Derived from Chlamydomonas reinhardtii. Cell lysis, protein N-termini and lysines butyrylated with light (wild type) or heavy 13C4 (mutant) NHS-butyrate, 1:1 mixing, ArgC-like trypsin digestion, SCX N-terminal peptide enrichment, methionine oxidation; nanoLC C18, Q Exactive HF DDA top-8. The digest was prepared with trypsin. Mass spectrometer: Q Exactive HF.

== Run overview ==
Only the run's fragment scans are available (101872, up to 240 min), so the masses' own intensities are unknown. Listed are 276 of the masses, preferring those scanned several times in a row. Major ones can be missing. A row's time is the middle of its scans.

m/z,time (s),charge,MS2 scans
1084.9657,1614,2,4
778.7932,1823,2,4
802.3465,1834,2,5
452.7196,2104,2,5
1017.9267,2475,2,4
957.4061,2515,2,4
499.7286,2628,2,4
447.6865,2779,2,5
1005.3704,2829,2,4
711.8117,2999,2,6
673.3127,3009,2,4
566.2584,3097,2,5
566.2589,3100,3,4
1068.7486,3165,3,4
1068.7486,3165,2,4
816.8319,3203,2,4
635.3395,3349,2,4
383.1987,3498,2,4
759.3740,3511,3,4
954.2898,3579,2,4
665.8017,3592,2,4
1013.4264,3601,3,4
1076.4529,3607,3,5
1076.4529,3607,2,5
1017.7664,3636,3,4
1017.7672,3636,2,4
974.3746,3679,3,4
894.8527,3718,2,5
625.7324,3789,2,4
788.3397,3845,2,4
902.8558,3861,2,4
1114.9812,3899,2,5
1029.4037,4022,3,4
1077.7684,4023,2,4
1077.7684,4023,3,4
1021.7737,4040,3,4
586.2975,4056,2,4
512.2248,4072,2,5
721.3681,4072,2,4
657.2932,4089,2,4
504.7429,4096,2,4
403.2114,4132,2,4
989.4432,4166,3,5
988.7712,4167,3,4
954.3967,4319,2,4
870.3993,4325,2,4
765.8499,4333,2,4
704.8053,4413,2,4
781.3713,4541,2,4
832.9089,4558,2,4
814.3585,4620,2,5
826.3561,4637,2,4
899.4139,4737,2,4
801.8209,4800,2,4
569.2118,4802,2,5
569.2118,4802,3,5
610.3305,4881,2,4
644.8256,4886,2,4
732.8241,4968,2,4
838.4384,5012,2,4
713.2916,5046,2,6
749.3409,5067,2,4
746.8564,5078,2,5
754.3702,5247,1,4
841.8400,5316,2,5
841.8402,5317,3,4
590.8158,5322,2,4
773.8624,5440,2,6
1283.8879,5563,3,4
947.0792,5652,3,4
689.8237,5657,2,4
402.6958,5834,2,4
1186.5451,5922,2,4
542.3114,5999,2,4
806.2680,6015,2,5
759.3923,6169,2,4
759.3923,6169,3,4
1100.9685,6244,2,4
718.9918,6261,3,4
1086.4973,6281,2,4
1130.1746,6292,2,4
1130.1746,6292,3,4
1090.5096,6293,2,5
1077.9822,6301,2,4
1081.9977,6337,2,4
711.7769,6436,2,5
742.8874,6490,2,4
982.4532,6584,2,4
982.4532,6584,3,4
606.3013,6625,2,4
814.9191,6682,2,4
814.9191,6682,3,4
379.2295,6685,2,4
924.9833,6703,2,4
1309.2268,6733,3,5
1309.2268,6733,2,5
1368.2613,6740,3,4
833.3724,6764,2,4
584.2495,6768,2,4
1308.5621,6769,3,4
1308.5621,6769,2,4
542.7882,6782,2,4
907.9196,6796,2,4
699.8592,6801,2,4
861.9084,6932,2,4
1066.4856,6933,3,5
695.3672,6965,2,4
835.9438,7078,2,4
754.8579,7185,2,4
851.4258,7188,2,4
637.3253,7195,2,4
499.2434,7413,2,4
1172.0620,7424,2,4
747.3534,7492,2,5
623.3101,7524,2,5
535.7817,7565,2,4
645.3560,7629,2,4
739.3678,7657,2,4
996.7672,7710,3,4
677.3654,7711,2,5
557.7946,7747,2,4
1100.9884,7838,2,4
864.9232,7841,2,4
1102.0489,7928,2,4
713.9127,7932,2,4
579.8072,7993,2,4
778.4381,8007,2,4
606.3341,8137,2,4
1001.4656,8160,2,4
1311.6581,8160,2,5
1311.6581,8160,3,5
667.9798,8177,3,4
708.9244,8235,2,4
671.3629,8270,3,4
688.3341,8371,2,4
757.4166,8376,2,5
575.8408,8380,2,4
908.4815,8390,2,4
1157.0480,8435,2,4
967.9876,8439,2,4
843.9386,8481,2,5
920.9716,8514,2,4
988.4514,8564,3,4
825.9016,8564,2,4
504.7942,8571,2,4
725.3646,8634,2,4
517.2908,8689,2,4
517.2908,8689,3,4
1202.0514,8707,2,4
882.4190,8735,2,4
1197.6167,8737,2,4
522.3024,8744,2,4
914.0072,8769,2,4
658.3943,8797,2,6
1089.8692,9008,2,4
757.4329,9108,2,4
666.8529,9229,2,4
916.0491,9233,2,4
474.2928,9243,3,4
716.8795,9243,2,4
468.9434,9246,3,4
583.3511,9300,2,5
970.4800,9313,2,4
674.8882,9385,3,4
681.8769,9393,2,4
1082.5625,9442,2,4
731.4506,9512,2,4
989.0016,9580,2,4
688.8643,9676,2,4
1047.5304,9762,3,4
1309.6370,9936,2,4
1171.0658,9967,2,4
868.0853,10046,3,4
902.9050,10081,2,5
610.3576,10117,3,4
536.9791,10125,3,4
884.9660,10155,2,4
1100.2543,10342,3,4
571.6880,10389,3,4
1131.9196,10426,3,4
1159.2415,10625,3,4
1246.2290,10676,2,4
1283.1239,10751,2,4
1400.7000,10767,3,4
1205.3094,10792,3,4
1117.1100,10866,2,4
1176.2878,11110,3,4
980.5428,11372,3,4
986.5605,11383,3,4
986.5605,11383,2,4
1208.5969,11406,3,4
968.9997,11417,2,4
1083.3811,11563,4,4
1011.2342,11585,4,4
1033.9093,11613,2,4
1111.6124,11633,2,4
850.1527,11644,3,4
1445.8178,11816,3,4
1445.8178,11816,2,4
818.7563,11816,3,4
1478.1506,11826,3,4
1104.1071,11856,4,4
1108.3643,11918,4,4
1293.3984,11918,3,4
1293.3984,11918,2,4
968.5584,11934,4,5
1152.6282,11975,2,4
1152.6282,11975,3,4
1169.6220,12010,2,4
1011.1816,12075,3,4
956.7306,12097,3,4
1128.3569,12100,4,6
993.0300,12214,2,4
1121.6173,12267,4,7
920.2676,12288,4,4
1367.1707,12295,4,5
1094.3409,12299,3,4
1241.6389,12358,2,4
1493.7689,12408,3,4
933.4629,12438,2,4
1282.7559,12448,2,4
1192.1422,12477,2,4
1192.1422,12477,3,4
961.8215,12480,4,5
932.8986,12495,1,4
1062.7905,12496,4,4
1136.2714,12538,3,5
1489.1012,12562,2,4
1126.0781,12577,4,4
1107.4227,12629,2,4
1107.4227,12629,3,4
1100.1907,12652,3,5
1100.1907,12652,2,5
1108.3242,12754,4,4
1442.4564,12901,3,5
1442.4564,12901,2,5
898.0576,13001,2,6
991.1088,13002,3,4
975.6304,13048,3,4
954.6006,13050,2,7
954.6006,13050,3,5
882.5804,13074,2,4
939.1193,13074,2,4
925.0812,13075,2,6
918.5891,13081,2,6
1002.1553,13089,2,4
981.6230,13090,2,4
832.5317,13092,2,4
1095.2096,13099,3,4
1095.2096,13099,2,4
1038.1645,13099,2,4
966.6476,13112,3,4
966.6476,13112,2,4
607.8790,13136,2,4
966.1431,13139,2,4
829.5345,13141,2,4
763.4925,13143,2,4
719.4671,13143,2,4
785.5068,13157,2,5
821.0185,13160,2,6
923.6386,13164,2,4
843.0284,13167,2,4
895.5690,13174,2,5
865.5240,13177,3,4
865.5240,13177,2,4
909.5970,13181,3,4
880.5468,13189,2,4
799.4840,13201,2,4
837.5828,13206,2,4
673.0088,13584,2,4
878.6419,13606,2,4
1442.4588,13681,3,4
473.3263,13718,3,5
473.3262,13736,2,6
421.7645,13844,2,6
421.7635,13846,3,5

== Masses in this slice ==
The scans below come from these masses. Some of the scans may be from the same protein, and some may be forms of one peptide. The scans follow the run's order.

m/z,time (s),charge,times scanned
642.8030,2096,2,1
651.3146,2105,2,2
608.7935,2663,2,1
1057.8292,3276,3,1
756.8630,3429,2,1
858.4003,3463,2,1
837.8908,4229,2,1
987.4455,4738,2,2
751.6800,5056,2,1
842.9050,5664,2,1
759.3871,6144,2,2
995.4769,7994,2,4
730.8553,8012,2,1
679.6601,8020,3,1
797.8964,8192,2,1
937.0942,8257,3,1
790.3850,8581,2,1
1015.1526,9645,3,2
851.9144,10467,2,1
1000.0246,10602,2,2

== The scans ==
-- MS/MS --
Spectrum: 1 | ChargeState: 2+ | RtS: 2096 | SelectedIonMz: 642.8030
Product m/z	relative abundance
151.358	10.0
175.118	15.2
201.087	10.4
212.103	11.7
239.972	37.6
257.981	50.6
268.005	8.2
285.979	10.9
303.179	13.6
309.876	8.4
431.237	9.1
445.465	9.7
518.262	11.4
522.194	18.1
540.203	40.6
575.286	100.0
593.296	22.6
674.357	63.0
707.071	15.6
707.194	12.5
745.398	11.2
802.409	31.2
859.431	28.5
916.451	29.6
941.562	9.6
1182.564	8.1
Peak identities: {"175.118": "y1", "303.179": "y3", "431.237": "y5", "518.262": "y6", "575.286": "y7", "674.357": "y8", "745.398": "y9", "802.409": "y10", "859.431": "y11", "916.451": "y12", "540.203": "b7", "522.194": "b7-18", "212.103": "a3", "201.087": "int AE"}
Match: (-17.03)-QGAEGGGAVGSGAAGR (secure)
From: TUG ubiquitin-like domain-containing protein (CHLRE_10g443650v5, A0A2K3DAN0)

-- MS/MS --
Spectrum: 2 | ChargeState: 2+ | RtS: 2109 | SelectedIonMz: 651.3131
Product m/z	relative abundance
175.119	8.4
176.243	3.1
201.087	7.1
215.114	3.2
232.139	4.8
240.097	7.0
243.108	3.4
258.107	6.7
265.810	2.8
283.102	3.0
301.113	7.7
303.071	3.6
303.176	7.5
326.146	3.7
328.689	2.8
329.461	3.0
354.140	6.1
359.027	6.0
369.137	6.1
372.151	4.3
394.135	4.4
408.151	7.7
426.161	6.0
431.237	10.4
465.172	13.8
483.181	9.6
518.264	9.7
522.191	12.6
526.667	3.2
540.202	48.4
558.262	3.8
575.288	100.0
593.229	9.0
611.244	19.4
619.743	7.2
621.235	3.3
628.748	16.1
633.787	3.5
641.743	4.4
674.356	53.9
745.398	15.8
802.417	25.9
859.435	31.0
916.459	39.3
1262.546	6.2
Relative to scan 1, the neutral mass is about 17.02 Da heavier. The peaks in common include scan 1's y5, y6, y7, y8, y9, y10, y11 and y12.
Peak identities: {"175.119": "y1", "232.139": "y2", "303.176": "y3", "431.237": "y5", "518.264": "y6", "575.288": "y7", "674.356": "y8", "745.398": "y9", "802.417": "y10", "859.435": "y11", "916.459": "y12", "215.114": "y2-17", "558.262": "y7-17", "240.097": "b3-17", "369.137": "b4-17", "426.161": "b5-17", "483.181": "b6-17", "540.202": "b7-17", "611.244": "b8-17", "201.087": "int AE", "243.108": "int GGGA", "258.107": "int GAE", "301.113": "int EGGG"}
Match: QGAEGGGAVGSGAAGR (secure)
From: TUG ubiquitin-like domain-containing protein (CHLRE_10g443650v5, A0A2K3DAN0)

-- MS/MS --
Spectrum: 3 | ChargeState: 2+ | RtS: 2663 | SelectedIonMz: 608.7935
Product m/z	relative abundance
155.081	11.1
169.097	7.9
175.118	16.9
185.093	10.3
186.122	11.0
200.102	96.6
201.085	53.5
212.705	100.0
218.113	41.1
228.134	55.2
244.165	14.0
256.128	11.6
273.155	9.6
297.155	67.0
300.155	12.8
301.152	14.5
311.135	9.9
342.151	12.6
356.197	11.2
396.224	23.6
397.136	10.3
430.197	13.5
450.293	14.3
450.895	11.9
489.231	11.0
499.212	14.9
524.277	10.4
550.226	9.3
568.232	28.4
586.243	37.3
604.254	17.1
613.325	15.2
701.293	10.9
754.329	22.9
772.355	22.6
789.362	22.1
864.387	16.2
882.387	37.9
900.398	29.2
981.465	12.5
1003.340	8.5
Peak identities: {"218.113": "y2", "613.325": "y6", "200.102": "b3", "301.152": "b4", "430.197": "b5", "604.254": "b7", "772.355": "b9", "900.398": "b10", "201.085": "y2-17", "300.155": "y3-17", "499.212": "b6-18", "586.243": "b7-18", "754.329": "b9-18", "882.387": "b10-18", "981.465": "b11-18", "273.155": "a4", "169.097": "int PA", "185.093": "int SP", "228.134": "int QV", "256.128": "int SPA", "297.155": "int PAQ", "396.224": "int PAQV"}
Match: AAGTESSPAQVQA (probable)
From: Uncharacterized protein (CHLRE_13g562850v5, A8HR79)

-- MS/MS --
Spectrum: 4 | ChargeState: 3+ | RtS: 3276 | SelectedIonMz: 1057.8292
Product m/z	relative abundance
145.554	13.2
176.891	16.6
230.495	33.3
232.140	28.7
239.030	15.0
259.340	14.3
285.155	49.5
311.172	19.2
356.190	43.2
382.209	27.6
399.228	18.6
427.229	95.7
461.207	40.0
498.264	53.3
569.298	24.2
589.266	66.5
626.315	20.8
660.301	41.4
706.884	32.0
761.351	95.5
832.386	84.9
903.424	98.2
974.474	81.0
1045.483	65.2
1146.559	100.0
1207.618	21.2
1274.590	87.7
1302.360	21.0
Peak identities: {"232.140": "y2", "461.207": "y5", "589.266": "y7", "660.301": "y8", "761.351": "y9", "832.386": "y10", "903.424": "y11", "974.474": "y12", "1045.483": "y13", "1146.559": "y14", "1274.590": "y16", "285.155": "b4", "356.190": "b5", "427.229": "b6", "498.264": "b7", "569.298": "b8", "626.315": "b9"}
Match: AAAAAAAAGSSSAGQQQQGGQQGATAAAATAGAGGDGR (probable)
From: Rieske domain-containing protein (CHLRE_06g305650v5, A0A2K3DR97)

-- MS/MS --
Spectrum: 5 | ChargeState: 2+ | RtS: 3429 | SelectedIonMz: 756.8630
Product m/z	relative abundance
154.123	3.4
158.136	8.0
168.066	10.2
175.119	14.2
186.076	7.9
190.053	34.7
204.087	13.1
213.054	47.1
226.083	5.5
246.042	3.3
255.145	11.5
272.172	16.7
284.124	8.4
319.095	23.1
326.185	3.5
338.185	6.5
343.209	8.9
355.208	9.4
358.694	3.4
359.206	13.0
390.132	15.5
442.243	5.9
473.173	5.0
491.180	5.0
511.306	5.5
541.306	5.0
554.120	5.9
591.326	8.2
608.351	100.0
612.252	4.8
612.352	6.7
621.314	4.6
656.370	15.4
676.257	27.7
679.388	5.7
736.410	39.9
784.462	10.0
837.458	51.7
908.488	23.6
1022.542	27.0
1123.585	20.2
Peak identities: {"175.119": "y1", "272.172": "y2", "343.209": "y3", "608.351": "y6", "679.388": "y7", "736.410": "y8", "837.458": "y9", "908.488": "y10", "1022.542": "y11", "1123.585": "y12", "190.053": "b1", "319.095": "b2", "390.132": "b3", "491.180": "b4", "676.257": "b6", "255.145": "y2-17", "326.185": "y3-17", "591.326": "y6-17", "473.173": "b4-18"}
Match: (+42.01)-M(+15.99)EATNATGAPPAAPR (secure)
From: Uncharacterized protein (CHLRE_02g107950v5, A8I3T1)

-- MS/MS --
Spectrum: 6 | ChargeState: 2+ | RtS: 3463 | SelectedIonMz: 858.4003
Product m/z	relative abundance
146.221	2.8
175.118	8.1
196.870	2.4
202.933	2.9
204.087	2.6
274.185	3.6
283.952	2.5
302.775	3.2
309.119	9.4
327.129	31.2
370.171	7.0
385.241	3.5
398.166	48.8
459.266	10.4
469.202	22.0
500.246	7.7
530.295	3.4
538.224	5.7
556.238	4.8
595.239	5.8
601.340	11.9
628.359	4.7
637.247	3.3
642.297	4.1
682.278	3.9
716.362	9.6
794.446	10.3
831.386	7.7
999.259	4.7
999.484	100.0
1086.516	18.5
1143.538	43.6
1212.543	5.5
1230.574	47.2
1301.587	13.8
Peak identities: {"175.118": "y1", "274.185": "y2", "459.266": "y5", "601.340": "y7", "716.362": "y8", "831.386": "y9", "999.484": "y11", "500.246": "y11^2", "1086.516": "y12", "1143.538": "y13", "1230.574": "y14", "1212.543": "y14-18", "642.297": "y15-18^2", "327.129": "b4-17", "398.166": "b5-17", "469.202": "b6-17", "556.238": "b7-17"}
Match: QASGAASGSPADDAAGGAVR (secure)
From: RNA helicase (CHLRE_03g171650v5, A0A2K3DX35)

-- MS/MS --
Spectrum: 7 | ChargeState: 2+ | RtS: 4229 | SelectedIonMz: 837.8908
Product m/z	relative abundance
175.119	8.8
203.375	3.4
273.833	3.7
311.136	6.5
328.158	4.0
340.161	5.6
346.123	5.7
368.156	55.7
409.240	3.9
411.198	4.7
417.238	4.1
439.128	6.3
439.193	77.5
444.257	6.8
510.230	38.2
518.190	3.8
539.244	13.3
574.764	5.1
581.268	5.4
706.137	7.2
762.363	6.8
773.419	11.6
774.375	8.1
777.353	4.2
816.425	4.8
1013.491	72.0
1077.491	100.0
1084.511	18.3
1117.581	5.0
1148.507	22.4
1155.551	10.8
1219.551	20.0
Peak identities: {"175.119": "y1", "417.238": "y3", "762.363": "y6", "1077.491": "y9", "539.244": "y9^2", "1148.507": "y10", "574.764": "y10^2", "1219.551": "y11", "328.158": "b4", "1155.551": "y11-64", "311.136": "b4-17", "368.156": "b5-17", "439.193": "b6-17", "510.230": "b7-17", "581.268": "b8-17", "346.123": "int TDE"}
Match: QAAGGAAAPAM(+15.99)TDEELR (probable)
From: Transcription factor 25 (CHLRE_11g467639v5, A0A2K3D7J0)

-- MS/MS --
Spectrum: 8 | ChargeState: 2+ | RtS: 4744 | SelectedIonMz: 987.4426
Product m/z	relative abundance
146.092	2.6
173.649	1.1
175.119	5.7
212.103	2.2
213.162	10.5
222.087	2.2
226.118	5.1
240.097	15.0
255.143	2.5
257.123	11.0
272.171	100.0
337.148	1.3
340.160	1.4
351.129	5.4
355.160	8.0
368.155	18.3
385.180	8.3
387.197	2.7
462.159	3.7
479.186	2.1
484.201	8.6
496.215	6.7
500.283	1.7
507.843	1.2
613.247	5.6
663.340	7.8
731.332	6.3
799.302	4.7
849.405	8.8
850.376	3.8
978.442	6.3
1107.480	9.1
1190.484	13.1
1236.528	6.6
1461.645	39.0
Peak identities: {"175.119": "y1", "272.171": "y2", "387.197": "y3", "500.283": "y4", "663.340": "y5", "849.405": "y7", "978.442": "y8", "1107.480": "y9", "1236.528": "y10", "1461.645": "y12", "731.332": "y12^2", "257.123": "b2", "385.180": "b3", "255.143": "y2-17", "240.097": "b2-17", "368.155": "b3-17", "496.215": "b4-17", "850.376": "b7-17", "226.118": "int QP", "337.148": "int PQE-18", "355.160": "int PQE", "484.201": "int PQEE", "613.247": "int PQEEE"}
Match: QQQQPQEEEGEYIDPR (secure)
From: SAM-dependent MTase RsmB/NOP-type domain-containing protein (CHLRE_50g761447v5, A0A2K3CMR1)

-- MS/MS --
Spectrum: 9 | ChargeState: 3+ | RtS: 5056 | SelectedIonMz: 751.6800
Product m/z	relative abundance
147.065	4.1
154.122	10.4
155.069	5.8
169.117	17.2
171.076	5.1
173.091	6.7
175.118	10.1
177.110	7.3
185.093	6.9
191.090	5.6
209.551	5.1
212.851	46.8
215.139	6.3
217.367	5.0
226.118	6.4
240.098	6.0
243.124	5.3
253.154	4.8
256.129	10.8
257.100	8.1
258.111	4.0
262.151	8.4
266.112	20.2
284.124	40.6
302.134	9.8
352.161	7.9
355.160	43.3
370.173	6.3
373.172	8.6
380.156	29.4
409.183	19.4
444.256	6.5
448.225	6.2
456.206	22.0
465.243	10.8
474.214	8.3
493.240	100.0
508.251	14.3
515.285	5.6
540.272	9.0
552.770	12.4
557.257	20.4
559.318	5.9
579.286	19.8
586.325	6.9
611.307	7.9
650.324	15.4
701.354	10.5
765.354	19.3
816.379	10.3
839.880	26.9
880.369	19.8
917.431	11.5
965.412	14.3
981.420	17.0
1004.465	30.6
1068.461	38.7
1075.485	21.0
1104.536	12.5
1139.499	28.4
Peak identities: {"175.118": "y1", "262.151": "y2", "409.183": "y3", "508.251": "y4", "579.286": "y5", "650.324": "y6", "765.354": "y7", "880.369": "y8", "981.420": "y9", "1068.461": "y10", "1139.499": "y11", "839.880": "y18^2", "302.134": "b3", "373.172": "b4", "474.214": "b5", "444.256": "y4-64", "586.325": "y6-64", "701.354": "y7-64", "816.379": "y8-64", "917.431": "y9-64", "284.124": "b3-18", "355.160": "b4-18", "456.206": "b5-18", "557.257": "b6-18", "173.091": "a2", "226.118": "int PAG"}
Match: (+42.01)-ASTATTPAGGSGLASTDDAAVM(+15.99)SR (secure)
From: ATP-dependent (S)-NAD(P)H-hydrate dehydratase (CHLRE_05g234664v5, A0A2K3DSP5)

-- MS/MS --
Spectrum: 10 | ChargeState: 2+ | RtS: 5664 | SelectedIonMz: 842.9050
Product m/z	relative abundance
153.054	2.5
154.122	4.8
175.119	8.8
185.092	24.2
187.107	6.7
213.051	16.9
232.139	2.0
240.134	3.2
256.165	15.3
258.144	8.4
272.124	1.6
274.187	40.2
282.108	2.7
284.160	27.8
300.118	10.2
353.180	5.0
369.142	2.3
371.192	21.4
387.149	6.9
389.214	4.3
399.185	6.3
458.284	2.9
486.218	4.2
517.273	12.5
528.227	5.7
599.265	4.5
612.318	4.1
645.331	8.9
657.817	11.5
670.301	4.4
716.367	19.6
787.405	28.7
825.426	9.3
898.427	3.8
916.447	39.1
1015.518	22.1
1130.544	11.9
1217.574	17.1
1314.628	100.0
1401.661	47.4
Peak identities: {"175.119": "y1", "274.187": "y2", "389.214": "y3", "517.273": "y5", "645.331": "y6", "716.367": "y7", "787.405": "y8", "916.447": "y9", "1015.518": "y10", "1130.544": "y11", "1217.574": "y12", "1314.628": "y13", "657.817": "y13^2", "1401.661": "y14", "185.092": "b2", "284.160": "b3", "371.192": "b4", "670.301": "b7", "353.180": "b4-18", "256.165": "a3", "187.107": "int VS", "240.134": "int AVS-18", "258.144": "int AVS", "272.124": "int SPS", "282.108": "int PSD-18", "300.118": "int PSD", "387.149": "int SPSD", "399.185": "int PSDV", "528.227": "int PSDVE", "599.265": "int PSDVEA"}
Match: (+42.01)-AAVSPSDVEAAQGADVR (probable)
From: Uncharacterized protein (CHLRE_01g018350v5, A0A2K3E5W8)

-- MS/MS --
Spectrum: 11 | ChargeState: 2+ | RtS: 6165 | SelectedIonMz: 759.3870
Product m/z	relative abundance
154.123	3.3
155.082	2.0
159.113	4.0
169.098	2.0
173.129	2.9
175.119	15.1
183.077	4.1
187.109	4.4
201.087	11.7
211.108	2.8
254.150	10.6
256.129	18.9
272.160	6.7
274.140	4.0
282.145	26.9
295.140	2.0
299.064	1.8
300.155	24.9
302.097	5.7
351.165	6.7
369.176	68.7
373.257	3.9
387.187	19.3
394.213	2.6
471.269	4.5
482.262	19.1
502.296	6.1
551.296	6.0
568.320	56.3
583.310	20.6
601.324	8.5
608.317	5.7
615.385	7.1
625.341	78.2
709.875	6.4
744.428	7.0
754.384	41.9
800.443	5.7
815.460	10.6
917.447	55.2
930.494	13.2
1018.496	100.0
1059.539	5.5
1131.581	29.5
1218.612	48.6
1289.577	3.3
Peak identities: {"175.119": "y1", "471.269": "y4", "568.320": "y5", "625.341": "y6", "754.384": "y7", "917.447": "y8", "1018.496": "y9", "1131.581": "y10", "1218.612": "y11", "201.087": "b2", "300.155": "b3", "387.187": "b4", "601.324": "b6", "551.296": "y5-17", "608.317": "y6-17", "183.077": "b2-18", "282.145": "b3-18", "369.176": "b4-18", "482.262": "b5-18", "583.310": "b6-18", "272.160": "a3", "155.082": "int GP", "159.113": "int SV-28", "169.098": "int PA", "187.109": "int SV", "256.129": "int SVS-18", "274.140": "int SVS"}
Match: (+42.01)-ASVSITYEGPPAQR (secure)
From: TUG ubiquitin-like domain-containing protein (CHLRE_10g443650v5, A0A2K3DAN0)

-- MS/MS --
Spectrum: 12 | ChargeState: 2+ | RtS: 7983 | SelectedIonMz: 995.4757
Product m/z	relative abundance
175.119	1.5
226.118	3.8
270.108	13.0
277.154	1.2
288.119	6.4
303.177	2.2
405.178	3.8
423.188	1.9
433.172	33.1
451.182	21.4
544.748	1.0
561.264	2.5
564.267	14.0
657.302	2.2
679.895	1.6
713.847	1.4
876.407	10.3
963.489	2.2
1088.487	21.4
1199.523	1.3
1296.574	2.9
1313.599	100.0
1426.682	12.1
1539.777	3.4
Peak identities: {"175.119": "y1", "303.177": "y3", "561.264": "y5", "876.407": "y8", "1088.487": "y10", "544.748": "y10^2", "1313.599": "y12", "657.302": "y12^2", "1426.682": "y13", "713.847": "y13^2", "1539.777": "y14", "288.119": "b3", "451.182": "b4", "564.267": "b5", "1199.523": "y11-17", "1296.574": "y12-17", "270.108": "b3-18", "433.172": "b4-18", "423.188": "a4", "226.118": "int PQ", "277.154": "int YL"}
Match: (+42.01)-SASYLLPQPDSVEEEGAR (secure)
From: SET domain-containing protein (CHLRE_01g041100v5, A0A2K3E7I3)

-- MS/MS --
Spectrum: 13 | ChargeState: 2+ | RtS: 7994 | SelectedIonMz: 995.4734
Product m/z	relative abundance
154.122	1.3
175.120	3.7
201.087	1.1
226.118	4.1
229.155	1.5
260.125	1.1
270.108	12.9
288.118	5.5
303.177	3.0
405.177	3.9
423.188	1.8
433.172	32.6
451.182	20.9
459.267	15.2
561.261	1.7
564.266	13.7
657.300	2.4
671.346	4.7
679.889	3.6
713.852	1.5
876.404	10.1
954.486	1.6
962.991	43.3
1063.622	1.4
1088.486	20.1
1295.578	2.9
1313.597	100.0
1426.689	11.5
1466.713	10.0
The same precursor as scan 12 and at about the same time. Shared peaks include scan 12's y1, y3, y5, y8, y10, y12, y12^2 and y13.
Peak identities: {"175.120": "y1", "303.177": "y3", "561.261": "y5", "876.404": "y8", "1088.486": "y10", "1313.597": "y12", "657.300": "y12^2", "1426.689": "y13", "201.087": "b2", "288.118": "b3", "451.182": "b4", "564.266": "b5", "1295.578": "y12-18", "270.108": "b3-18", "433.172": "b4-18", "260.125": "a3", "423.188": "a4", "226.118": "int PQ"}
Match: (+42.01)-SASYLLPQPDSVEEEGAR (secure)
From: SET domain-containing protein (CHLRE_01g041100v5, A0A2K3E7I3)

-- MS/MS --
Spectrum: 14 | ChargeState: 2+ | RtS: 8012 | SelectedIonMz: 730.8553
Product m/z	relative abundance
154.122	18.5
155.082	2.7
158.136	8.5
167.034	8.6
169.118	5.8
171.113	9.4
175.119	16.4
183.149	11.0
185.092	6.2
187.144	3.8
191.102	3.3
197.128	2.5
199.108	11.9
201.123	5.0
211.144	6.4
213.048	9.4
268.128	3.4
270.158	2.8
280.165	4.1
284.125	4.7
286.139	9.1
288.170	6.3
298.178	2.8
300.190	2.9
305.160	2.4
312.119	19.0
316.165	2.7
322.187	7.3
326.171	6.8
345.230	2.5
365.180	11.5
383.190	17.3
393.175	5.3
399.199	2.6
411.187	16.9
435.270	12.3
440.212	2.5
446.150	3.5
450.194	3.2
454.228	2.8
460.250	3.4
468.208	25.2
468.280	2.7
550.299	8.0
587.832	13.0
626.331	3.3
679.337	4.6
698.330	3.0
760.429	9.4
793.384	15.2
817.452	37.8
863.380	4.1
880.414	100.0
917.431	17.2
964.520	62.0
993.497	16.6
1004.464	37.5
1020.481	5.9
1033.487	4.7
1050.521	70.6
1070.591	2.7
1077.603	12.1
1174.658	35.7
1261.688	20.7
Peak identities: {"175.119": "y1", "322.187": "y2", "435.270": "y3", "550.299": "y4", "679.337": "y5", "793.384": "y6", "880.414": "y7", "993.497": "y8", "1050.521": "y9", "312.119": "b3", "411.187": "b4", "468.208": "b5", "305.160": "y2-17", "863.380": "y7-17", "1033.487": "y9-17", "393.175": "b4-18", "450.194": "b5-18", "155.082": "a2", "284.125": "a3", "383.190": "a4", "440.212": "a5", "171.113": "int GI", "201.123": "int IS", "268.128": "int EVG-18", "286.139": "int EVG", "446.150": "int SNED"}
Match: (-17.03)-QAEVGISNEDIFR (secure)
From: Uncharacterized protein (CHLRE_02g107950v5, A8I3T1)

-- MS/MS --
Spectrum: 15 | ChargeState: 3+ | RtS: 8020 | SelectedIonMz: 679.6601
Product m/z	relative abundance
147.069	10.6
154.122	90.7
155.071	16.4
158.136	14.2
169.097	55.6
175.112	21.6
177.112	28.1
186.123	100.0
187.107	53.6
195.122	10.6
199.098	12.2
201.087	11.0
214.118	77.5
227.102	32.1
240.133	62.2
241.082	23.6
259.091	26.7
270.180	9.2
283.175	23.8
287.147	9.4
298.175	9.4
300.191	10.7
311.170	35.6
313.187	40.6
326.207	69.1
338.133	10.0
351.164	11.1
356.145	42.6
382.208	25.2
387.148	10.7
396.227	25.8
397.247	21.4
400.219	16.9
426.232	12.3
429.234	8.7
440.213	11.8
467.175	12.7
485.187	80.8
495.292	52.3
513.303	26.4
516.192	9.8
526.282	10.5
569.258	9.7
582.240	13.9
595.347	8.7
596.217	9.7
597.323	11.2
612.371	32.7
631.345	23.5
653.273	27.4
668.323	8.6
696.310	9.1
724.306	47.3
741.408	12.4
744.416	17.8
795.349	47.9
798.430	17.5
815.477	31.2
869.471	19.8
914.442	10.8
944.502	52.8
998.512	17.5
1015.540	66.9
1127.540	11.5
Peak identities: {"187.107": "y2", "426.232": "y5", "214.118": "b2", "313.187": "b3", "400.219": "b4", "513.303": "b5", "612.371": "b6", "741.408": "b7", "798.430": "b8", "869.471": "b9", "998.512": "b10", "1127.540": "b11", "169.097": "y2-18", "240.133": "y3-18", "311.170": "y4-18", "795.349": "y8-18", "382.208": "b4-18", "495.292": "b5-18", "595.347": "b6-17", "186.123": "a2", "300.191": "int VSL", "338.133": "int EEP-18", "356.145": "int EEP", "387.148": "int EGAE", "429.234": "int SLVE", "485.187": "int EEPE", "582.240": "int PEEEP", "653.273": "int PEEEPA"}
Match: NVVSLVEGAEEPEEEPAAAP (secure)
From: Uncharacterized protein (CHLRE_03g201750v5, A0A2K3DZC1)

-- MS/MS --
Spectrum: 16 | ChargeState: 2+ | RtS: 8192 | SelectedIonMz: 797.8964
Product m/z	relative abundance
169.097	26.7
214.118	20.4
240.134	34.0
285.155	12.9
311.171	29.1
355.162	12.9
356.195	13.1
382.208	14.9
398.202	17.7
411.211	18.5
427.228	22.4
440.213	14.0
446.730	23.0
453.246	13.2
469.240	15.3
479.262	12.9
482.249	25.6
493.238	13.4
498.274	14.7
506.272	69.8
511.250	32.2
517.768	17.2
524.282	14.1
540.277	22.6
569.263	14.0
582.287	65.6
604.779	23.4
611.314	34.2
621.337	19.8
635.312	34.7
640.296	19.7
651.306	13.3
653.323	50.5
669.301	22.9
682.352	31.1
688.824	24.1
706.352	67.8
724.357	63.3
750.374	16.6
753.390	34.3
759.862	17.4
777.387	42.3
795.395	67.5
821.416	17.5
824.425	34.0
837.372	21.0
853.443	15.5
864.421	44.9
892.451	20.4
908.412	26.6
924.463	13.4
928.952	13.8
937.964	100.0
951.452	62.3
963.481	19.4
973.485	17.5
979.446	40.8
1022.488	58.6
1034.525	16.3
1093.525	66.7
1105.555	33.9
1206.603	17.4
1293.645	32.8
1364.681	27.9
Peak identities: none made
Match: unknown

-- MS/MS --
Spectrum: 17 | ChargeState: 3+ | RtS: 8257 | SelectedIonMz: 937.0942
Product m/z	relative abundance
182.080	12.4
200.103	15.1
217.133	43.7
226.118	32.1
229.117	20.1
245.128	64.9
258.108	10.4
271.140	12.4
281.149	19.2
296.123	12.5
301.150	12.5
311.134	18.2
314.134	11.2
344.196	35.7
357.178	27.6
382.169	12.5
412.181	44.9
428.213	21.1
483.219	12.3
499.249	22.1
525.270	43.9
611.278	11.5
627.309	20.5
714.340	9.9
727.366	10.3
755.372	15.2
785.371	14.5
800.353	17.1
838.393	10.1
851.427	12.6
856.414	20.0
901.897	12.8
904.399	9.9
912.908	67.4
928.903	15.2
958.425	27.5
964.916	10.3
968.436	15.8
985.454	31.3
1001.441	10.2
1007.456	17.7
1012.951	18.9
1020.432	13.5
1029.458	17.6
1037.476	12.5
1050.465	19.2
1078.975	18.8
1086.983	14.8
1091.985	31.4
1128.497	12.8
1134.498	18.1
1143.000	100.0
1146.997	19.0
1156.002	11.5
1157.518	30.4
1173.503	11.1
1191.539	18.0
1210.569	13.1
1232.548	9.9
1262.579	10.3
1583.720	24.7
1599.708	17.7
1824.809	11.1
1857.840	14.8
Peak identities: {"182.080": "y1", "281.149": "y2", "525.270": "y4", "1599.708": "y15", "1824.809": "y17", "229.117": "b2", "357.178": "b3", "428.213": "b4", "499.249": "b5", "627.309": "b6", "714.340": "b7", "785.371": "b8", "856.414": "b9", "985.454": "b10", "1210.569": "b12", "968.436": "b10-17", "200.103": "int GAA", "271.140": "int QAA", "296.123": "int PDT-18", "314.134": "int PDT", "344.196": "int PFV"}
Match: VEQAAQSAAEPQPDTLGAAPEGQPFVY with a calcium ion in place of two protons (+37.947 Da); the site is not settled (probable)
From: Ribosomal protein S1 homologue (S1, Q70DX8)

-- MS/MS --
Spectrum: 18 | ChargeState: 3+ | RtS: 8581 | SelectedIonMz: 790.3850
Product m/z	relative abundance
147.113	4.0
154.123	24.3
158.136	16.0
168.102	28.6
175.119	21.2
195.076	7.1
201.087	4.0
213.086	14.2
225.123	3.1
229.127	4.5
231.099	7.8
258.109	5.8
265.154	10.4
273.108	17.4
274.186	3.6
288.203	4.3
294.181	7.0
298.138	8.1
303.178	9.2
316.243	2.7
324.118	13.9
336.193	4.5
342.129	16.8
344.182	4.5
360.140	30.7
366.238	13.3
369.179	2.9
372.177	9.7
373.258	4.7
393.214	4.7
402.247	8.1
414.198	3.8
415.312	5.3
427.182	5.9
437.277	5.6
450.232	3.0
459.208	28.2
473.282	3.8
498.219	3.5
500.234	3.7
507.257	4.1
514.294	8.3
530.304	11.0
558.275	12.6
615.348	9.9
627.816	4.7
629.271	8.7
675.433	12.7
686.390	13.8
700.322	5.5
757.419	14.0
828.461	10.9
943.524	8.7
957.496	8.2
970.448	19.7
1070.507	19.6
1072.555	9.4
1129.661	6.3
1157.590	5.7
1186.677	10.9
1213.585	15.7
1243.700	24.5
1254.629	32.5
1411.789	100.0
Peak identities: {"175.119": "y1", "514.294": "y4", "615.348": "y5", "686.390": "y6", "757.419": "y7", "828.461": "y8", "957.496": "y9", "1157.590": "y11", "1254.629": "y12", "627.816": "y12^2", "500.234": "b5", "629.271": "b6", "700.322": "b7"}
Match: AAEVQ(+0.98)EAEAAAAPAEEAAATPLER picked at isotope +2 (probable)
From: GrpE protein homolog (CGE1, Q945T1)

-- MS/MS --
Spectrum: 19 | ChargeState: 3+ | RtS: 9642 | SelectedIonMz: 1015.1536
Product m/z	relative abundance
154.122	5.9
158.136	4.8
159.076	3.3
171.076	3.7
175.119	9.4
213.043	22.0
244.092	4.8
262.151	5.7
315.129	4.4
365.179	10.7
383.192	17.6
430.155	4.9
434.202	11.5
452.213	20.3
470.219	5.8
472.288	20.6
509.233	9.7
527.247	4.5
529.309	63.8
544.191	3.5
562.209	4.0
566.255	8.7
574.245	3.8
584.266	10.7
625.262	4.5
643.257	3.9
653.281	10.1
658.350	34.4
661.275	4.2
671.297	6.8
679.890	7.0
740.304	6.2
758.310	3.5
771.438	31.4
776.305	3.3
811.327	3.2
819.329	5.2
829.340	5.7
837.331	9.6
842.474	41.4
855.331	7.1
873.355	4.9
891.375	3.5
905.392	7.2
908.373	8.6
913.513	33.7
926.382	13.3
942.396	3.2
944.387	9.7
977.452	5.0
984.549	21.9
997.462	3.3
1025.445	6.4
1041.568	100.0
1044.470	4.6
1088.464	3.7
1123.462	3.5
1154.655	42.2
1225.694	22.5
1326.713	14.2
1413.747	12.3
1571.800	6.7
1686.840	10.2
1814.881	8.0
Peak identities: {"175.119": "y1", "262.151": "y2", "472.288": "y4", "529.309": "y5", "658.350": "y6", "771.438": "y7", "842.474": "y8", "913.513": "y9", "984.549": "y10", "1041.568": "y11", "1154.655": "y12", "1225.694": "y13", "1413.747": "y15", "1686.840": "y18", "383.192": "b4", "470.219": "b5", "527.247": "b6", "584.266": "b7", "671.297": "b8", "873.355": "b10", "944.387": "b11", "365.179": "b4-18", "452.213": "b5-18", "509.233": "b6-18", "566.255": "b7-18", "653.281": "b8-18", "926.382": "b11-18", "1025.445": "b12-18", "159.076": "int GT", "244.092": "int DAG", "315.129": "int DAGA"}
Match: (-17.03)-QLGTSGGSSDAVDAGADASSTALGAAALEGPLSR (secure)
From: Uncharacterized protein (CHLRE_09g413650v5, A0A2K3DFV7)

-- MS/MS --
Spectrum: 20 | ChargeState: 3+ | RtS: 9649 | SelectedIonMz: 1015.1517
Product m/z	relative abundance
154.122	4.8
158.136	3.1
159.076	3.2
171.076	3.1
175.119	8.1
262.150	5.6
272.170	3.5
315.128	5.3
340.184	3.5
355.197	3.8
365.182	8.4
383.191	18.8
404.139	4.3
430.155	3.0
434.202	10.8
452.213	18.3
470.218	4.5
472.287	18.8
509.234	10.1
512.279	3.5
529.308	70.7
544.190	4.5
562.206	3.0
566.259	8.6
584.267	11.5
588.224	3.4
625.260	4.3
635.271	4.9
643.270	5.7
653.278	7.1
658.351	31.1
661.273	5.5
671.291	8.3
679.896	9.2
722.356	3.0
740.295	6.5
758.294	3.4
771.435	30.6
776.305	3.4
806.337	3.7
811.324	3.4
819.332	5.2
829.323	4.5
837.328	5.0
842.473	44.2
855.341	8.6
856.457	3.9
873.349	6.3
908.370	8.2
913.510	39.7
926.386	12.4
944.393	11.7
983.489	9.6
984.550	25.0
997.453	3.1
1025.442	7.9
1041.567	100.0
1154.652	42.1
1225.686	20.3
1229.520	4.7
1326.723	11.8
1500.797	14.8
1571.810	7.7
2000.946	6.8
Same precursor as scan 19 and at about the same time. The peaks in common include scan 19's y6, y7, y8, y9, y10, y11, y12 and y13.
Peak identities: {"175.119": "y1", "262.150": "y2", "472.287": "y4", "529.308": "y5", "658.351": "y6", "771.435": "y7", "842.473": "y8", "913.510": "y9", "984.550": "y10", "1041.567": "y11", "1154.652": "y12", "1225.686": "y13", "1326.723": "y14", "1500.797": "y16", "383.191": "b4", "470.218": "b5", "584.267": "b7", "671.291": "b8", "873.349": "b10", "944.393": "b11", "1229.520": "b14", "512.279": "y5-17", "365.182": "b4-18", "452.213": "b5-18", "509.234": "b6-18", "566.259": "b7-18", "855.341": "b10-18", "926.386": "b11-18", "1025.442": "b12-18", "355.197": "a4", "159.076": "int GT", "315.128": "int DAGA"}
Match: (-17.03)-QLGTSGGSSDAVDAGADASSTALGAAALEGPLSR (secure)
From: Uncharacterized protein (CHLRE_09g413650v5, A0A2K3DFV7)

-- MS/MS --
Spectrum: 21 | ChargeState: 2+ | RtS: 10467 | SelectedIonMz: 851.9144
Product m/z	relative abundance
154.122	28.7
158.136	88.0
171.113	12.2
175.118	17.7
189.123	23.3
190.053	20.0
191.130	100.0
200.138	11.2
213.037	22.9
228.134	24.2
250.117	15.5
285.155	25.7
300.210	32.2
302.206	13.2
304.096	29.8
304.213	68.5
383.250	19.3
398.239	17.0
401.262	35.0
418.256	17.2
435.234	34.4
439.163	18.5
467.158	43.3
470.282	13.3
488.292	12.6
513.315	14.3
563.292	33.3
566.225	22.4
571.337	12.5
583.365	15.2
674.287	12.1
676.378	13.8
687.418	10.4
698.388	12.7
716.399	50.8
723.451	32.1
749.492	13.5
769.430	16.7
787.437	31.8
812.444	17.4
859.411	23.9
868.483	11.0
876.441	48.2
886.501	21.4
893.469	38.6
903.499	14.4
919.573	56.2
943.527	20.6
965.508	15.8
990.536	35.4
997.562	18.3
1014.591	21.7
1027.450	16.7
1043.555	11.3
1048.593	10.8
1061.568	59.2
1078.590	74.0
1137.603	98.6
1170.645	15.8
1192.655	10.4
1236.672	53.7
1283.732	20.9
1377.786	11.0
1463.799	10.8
Peak identities: {"175.118": "y1", "435.234": "y3", "563.292": "y5", "676.378": "y6", "903.499": "y8", "990.536": "y9", "1137.603": "y10", "1236.672": "y11", "190.053": "b1", "304.096": "b2", "467.158": "b3", "566.225": "b4", "1027.450": "b8", "439.163": "a3", "398.239": "int NLLG"}
Match: (+42.01)-M(+15.99)NYVFSNLLGAPYR (secure)
From: UTP1m (UTP1m, D5LB17)

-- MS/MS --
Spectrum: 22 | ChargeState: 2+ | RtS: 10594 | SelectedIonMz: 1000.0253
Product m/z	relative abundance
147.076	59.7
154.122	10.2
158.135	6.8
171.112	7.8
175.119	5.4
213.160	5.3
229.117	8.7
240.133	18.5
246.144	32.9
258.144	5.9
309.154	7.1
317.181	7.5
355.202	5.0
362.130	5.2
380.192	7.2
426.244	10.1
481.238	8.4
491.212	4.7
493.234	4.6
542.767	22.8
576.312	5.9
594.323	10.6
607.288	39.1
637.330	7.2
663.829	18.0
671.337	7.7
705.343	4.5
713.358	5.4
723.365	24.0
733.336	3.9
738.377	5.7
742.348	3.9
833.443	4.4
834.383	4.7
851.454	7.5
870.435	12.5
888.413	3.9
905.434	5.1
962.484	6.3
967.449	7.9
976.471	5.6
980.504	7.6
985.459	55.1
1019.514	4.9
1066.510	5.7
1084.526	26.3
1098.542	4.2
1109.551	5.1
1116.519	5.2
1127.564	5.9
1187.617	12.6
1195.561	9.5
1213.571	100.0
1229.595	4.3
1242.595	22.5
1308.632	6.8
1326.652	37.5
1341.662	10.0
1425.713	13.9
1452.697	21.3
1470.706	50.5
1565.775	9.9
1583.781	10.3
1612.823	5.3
Peak identities: {"147.076": "y1", "246.144": "y2", "317.181": "y3", "258.144": "b3", "637.330": "b7", "738.377": "b8", "851.454": "b9", "980.504": "b10", "1127.564": "b11", "1242.595": "b12", "1341.662": "b13", "1470.706": "b14", "1583.781": "b15", "229.117": "y2-17", "240.133": "b3-18", "833.443": "b9-18", "962.484": "b10-18", "1109.551": "b11-18", "1452.697": "b14-18", "1565.775": "b15-18", "309.154": "int PPN", "380.192": "int PPNA", "481.238": "int PPNAT", "491.212": "int EFDV", "594.323": "int PPNATL"}
Match: GSIPPNATLEFDVELVAVQ (secure)
From: FK506-binding protein (CHLRE_14g616100v5, A0A2K3CXM5)

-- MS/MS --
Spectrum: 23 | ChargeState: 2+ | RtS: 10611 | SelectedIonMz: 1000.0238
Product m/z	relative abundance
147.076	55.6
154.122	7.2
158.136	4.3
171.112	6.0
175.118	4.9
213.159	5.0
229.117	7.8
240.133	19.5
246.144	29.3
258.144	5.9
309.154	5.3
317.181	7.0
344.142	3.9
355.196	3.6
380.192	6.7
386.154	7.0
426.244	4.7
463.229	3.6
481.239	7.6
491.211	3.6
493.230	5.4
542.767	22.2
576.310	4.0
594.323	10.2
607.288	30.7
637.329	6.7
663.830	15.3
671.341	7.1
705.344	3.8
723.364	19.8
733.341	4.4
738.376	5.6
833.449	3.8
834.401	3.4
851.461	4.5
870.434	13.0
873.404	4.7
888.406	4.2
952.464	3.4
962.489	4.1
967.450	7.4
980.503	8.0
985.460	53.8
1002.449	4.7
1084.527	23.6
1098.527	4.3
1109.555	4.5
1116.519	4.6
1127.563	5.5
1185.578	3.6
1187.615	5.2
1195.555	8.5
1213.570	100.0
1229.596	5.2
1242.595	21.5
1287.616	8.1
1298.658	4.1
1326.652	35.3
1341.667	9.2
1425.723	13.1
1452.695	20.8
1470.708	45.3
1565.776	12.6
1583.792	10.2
The same precursor as scan 22 and at about the same time. Shared peaks include that scan's b11, b12, b13, b14, b15, y1, y2 and y3.
Peak identities: {"147.076": "y1", "246.144": "y2", "317.181": "y3", "258.144": "b3", "355.196": "b4", "637.329": "b7", "738.376": "b8", "851.461": "b9", "980.503": "b10", "1127.563": "b11", "1242.595": "b12", "1341.667": "b13", "1470.708": "b14", "1583.792": "b15", "229.117": "y2-17", "240.133": "b3-18", "833.449": "b9-18", "962.489": "b10-18", "1109.555": "b11-18", "1452.695": "b14-18", "1565.776": "b15-18", "309.154": "int PPN", "344.142": "int DVE", "380.192": "int PPNA", "481.239": "int PPNAT", "491.211": "int EFDV", "594.323": "int PPNATL"}
Match: GSIPPNATLEFDVELVAVQ (secure)
From: FK506-binding protein (CHLRE_14g616100v5, A0A2K3CXM5)

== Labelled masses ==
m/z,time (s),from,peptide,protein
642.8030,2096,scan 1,(-17.03)-QGAEGGGAVGSGAAGR,TUG ubiquitin-like domain-containing protein (A0A2K3DAN0)
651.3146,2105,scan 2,QGAEGGGAVGSGAAGR,TUG ubiquitin-like domain-containing protein (A0A2K3DAN0)
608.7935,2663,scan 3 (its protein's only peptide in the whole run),AAGTESSPAQVQA,Uncharacterized protein (A8HR79) (rests on one peptide)
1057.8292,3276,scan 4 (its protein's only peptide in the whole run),AAAAAAAAGSSSAGQQQQGGQQGATAAAATAGAGGDGR,Rieske domain-containing protein (A0A2K3DR97) (rests on one peptide)
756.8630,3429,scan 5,(+42.01)-M(+15.99)EATNATGAPPAAPR,Uncharacterized protein (A8I3T1)
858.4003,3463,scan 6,QASGAASGSPADDAAGGAVR,RNA helicase (A0A2K3DX35)
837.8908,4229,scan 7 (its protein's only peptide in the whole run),QAAGGAAAPAM(+15.99)TDEELR,Transcription factor 25 (A0A2K3D7J0) (rests on one peptide)
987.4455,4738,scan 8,QQQQPQEEEGEYIDPR,SAM-dependent MTase RsmB/NOP-type domain-containing protein (A0A2K3CMR1)
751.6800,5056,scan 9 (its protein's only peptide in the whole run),(+42.01)-ASTATTPAGGSGLASTDDAAVM(+15.99)SR,ATP-dependent (S)-NAD(P)H-hydrate dehydratase (A0A2K3DSP5) (rests on one peptide)
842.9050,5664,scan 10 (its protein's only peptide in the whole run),(+42.01)-AAVSPSDVEAAQGADVR,Uncharacterized protein (A0A2K3E5W8) (rests on one peptide)
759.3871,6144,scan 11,(+42.01)-ASVSITYEGPPAQR,TUG ubiquitin-like domain-containing protein (A0A2K3DAN0)
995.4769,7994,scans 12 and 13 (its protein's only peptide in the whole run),(+42.01)-SASYLLPQPDSVEEEGAR,SET domain-containing protein (A0A2K3E7I3) (rests on one peptide)
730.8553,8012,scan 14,(-17.03)-QAEVGISNEDIFR,Uncharacterized protein (A8I3T1)
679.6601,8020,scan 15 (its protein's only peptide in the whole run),NVVSLVEGAEEPEEEPAAAP,Uncharacterized protein (A0A2K3DZC1) (rests on one peptide)
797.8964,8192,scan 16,no label,-
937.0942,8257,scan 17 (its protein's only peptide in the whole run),"VEQAAQSAAEPQPDTLGAAPEGQPFVY and a calcium ion in place of two protons (+37.947 Da), position not fixed by the fragments",Ribosomal protein S1 homologue (Q70DX8) (rests on one peptide)
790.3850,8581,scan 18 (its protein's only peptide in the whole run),AAEVQ(+0.98)EAEAAAAPAEEAAATPLER picked at isotope +2,CGE1 (rests on one peptide)
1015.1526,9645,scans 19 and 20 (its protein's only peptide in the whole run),(-17.03)-QLGTSGGSSDAVDAGADASSTALGAAALEGPLSR,Uncharacterized protein (A0A2K3DFV7) (rests on one peptide)
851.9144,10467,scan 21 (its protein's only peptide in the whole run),(+42.01)-M(+15.99)NYVFSNLLGAPYR,UTP1m (rests on one peptide)
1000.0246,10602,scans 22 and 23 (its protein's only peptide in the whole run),GSIPPNATLEFDVELVAVQ,FK506-binding protein (A0A2K3CXM5) (rests on one peptide)

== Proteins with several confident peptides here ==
- Scans 1, 2 and 11: 2 peptides of TUG ubiquitin-like domain-containing protein (CHLRE_10g443650v5, A0A2K3DAN0). These scans cover residues 2-15 and 454-469 of its 505 residues.
- Scans 5 and 14: 2 peptides of Uncharacterized protein (CHLRE_02g107950v5, A8I3T1). These scans cover residues 1-15 and 48-60 of its 202 residues.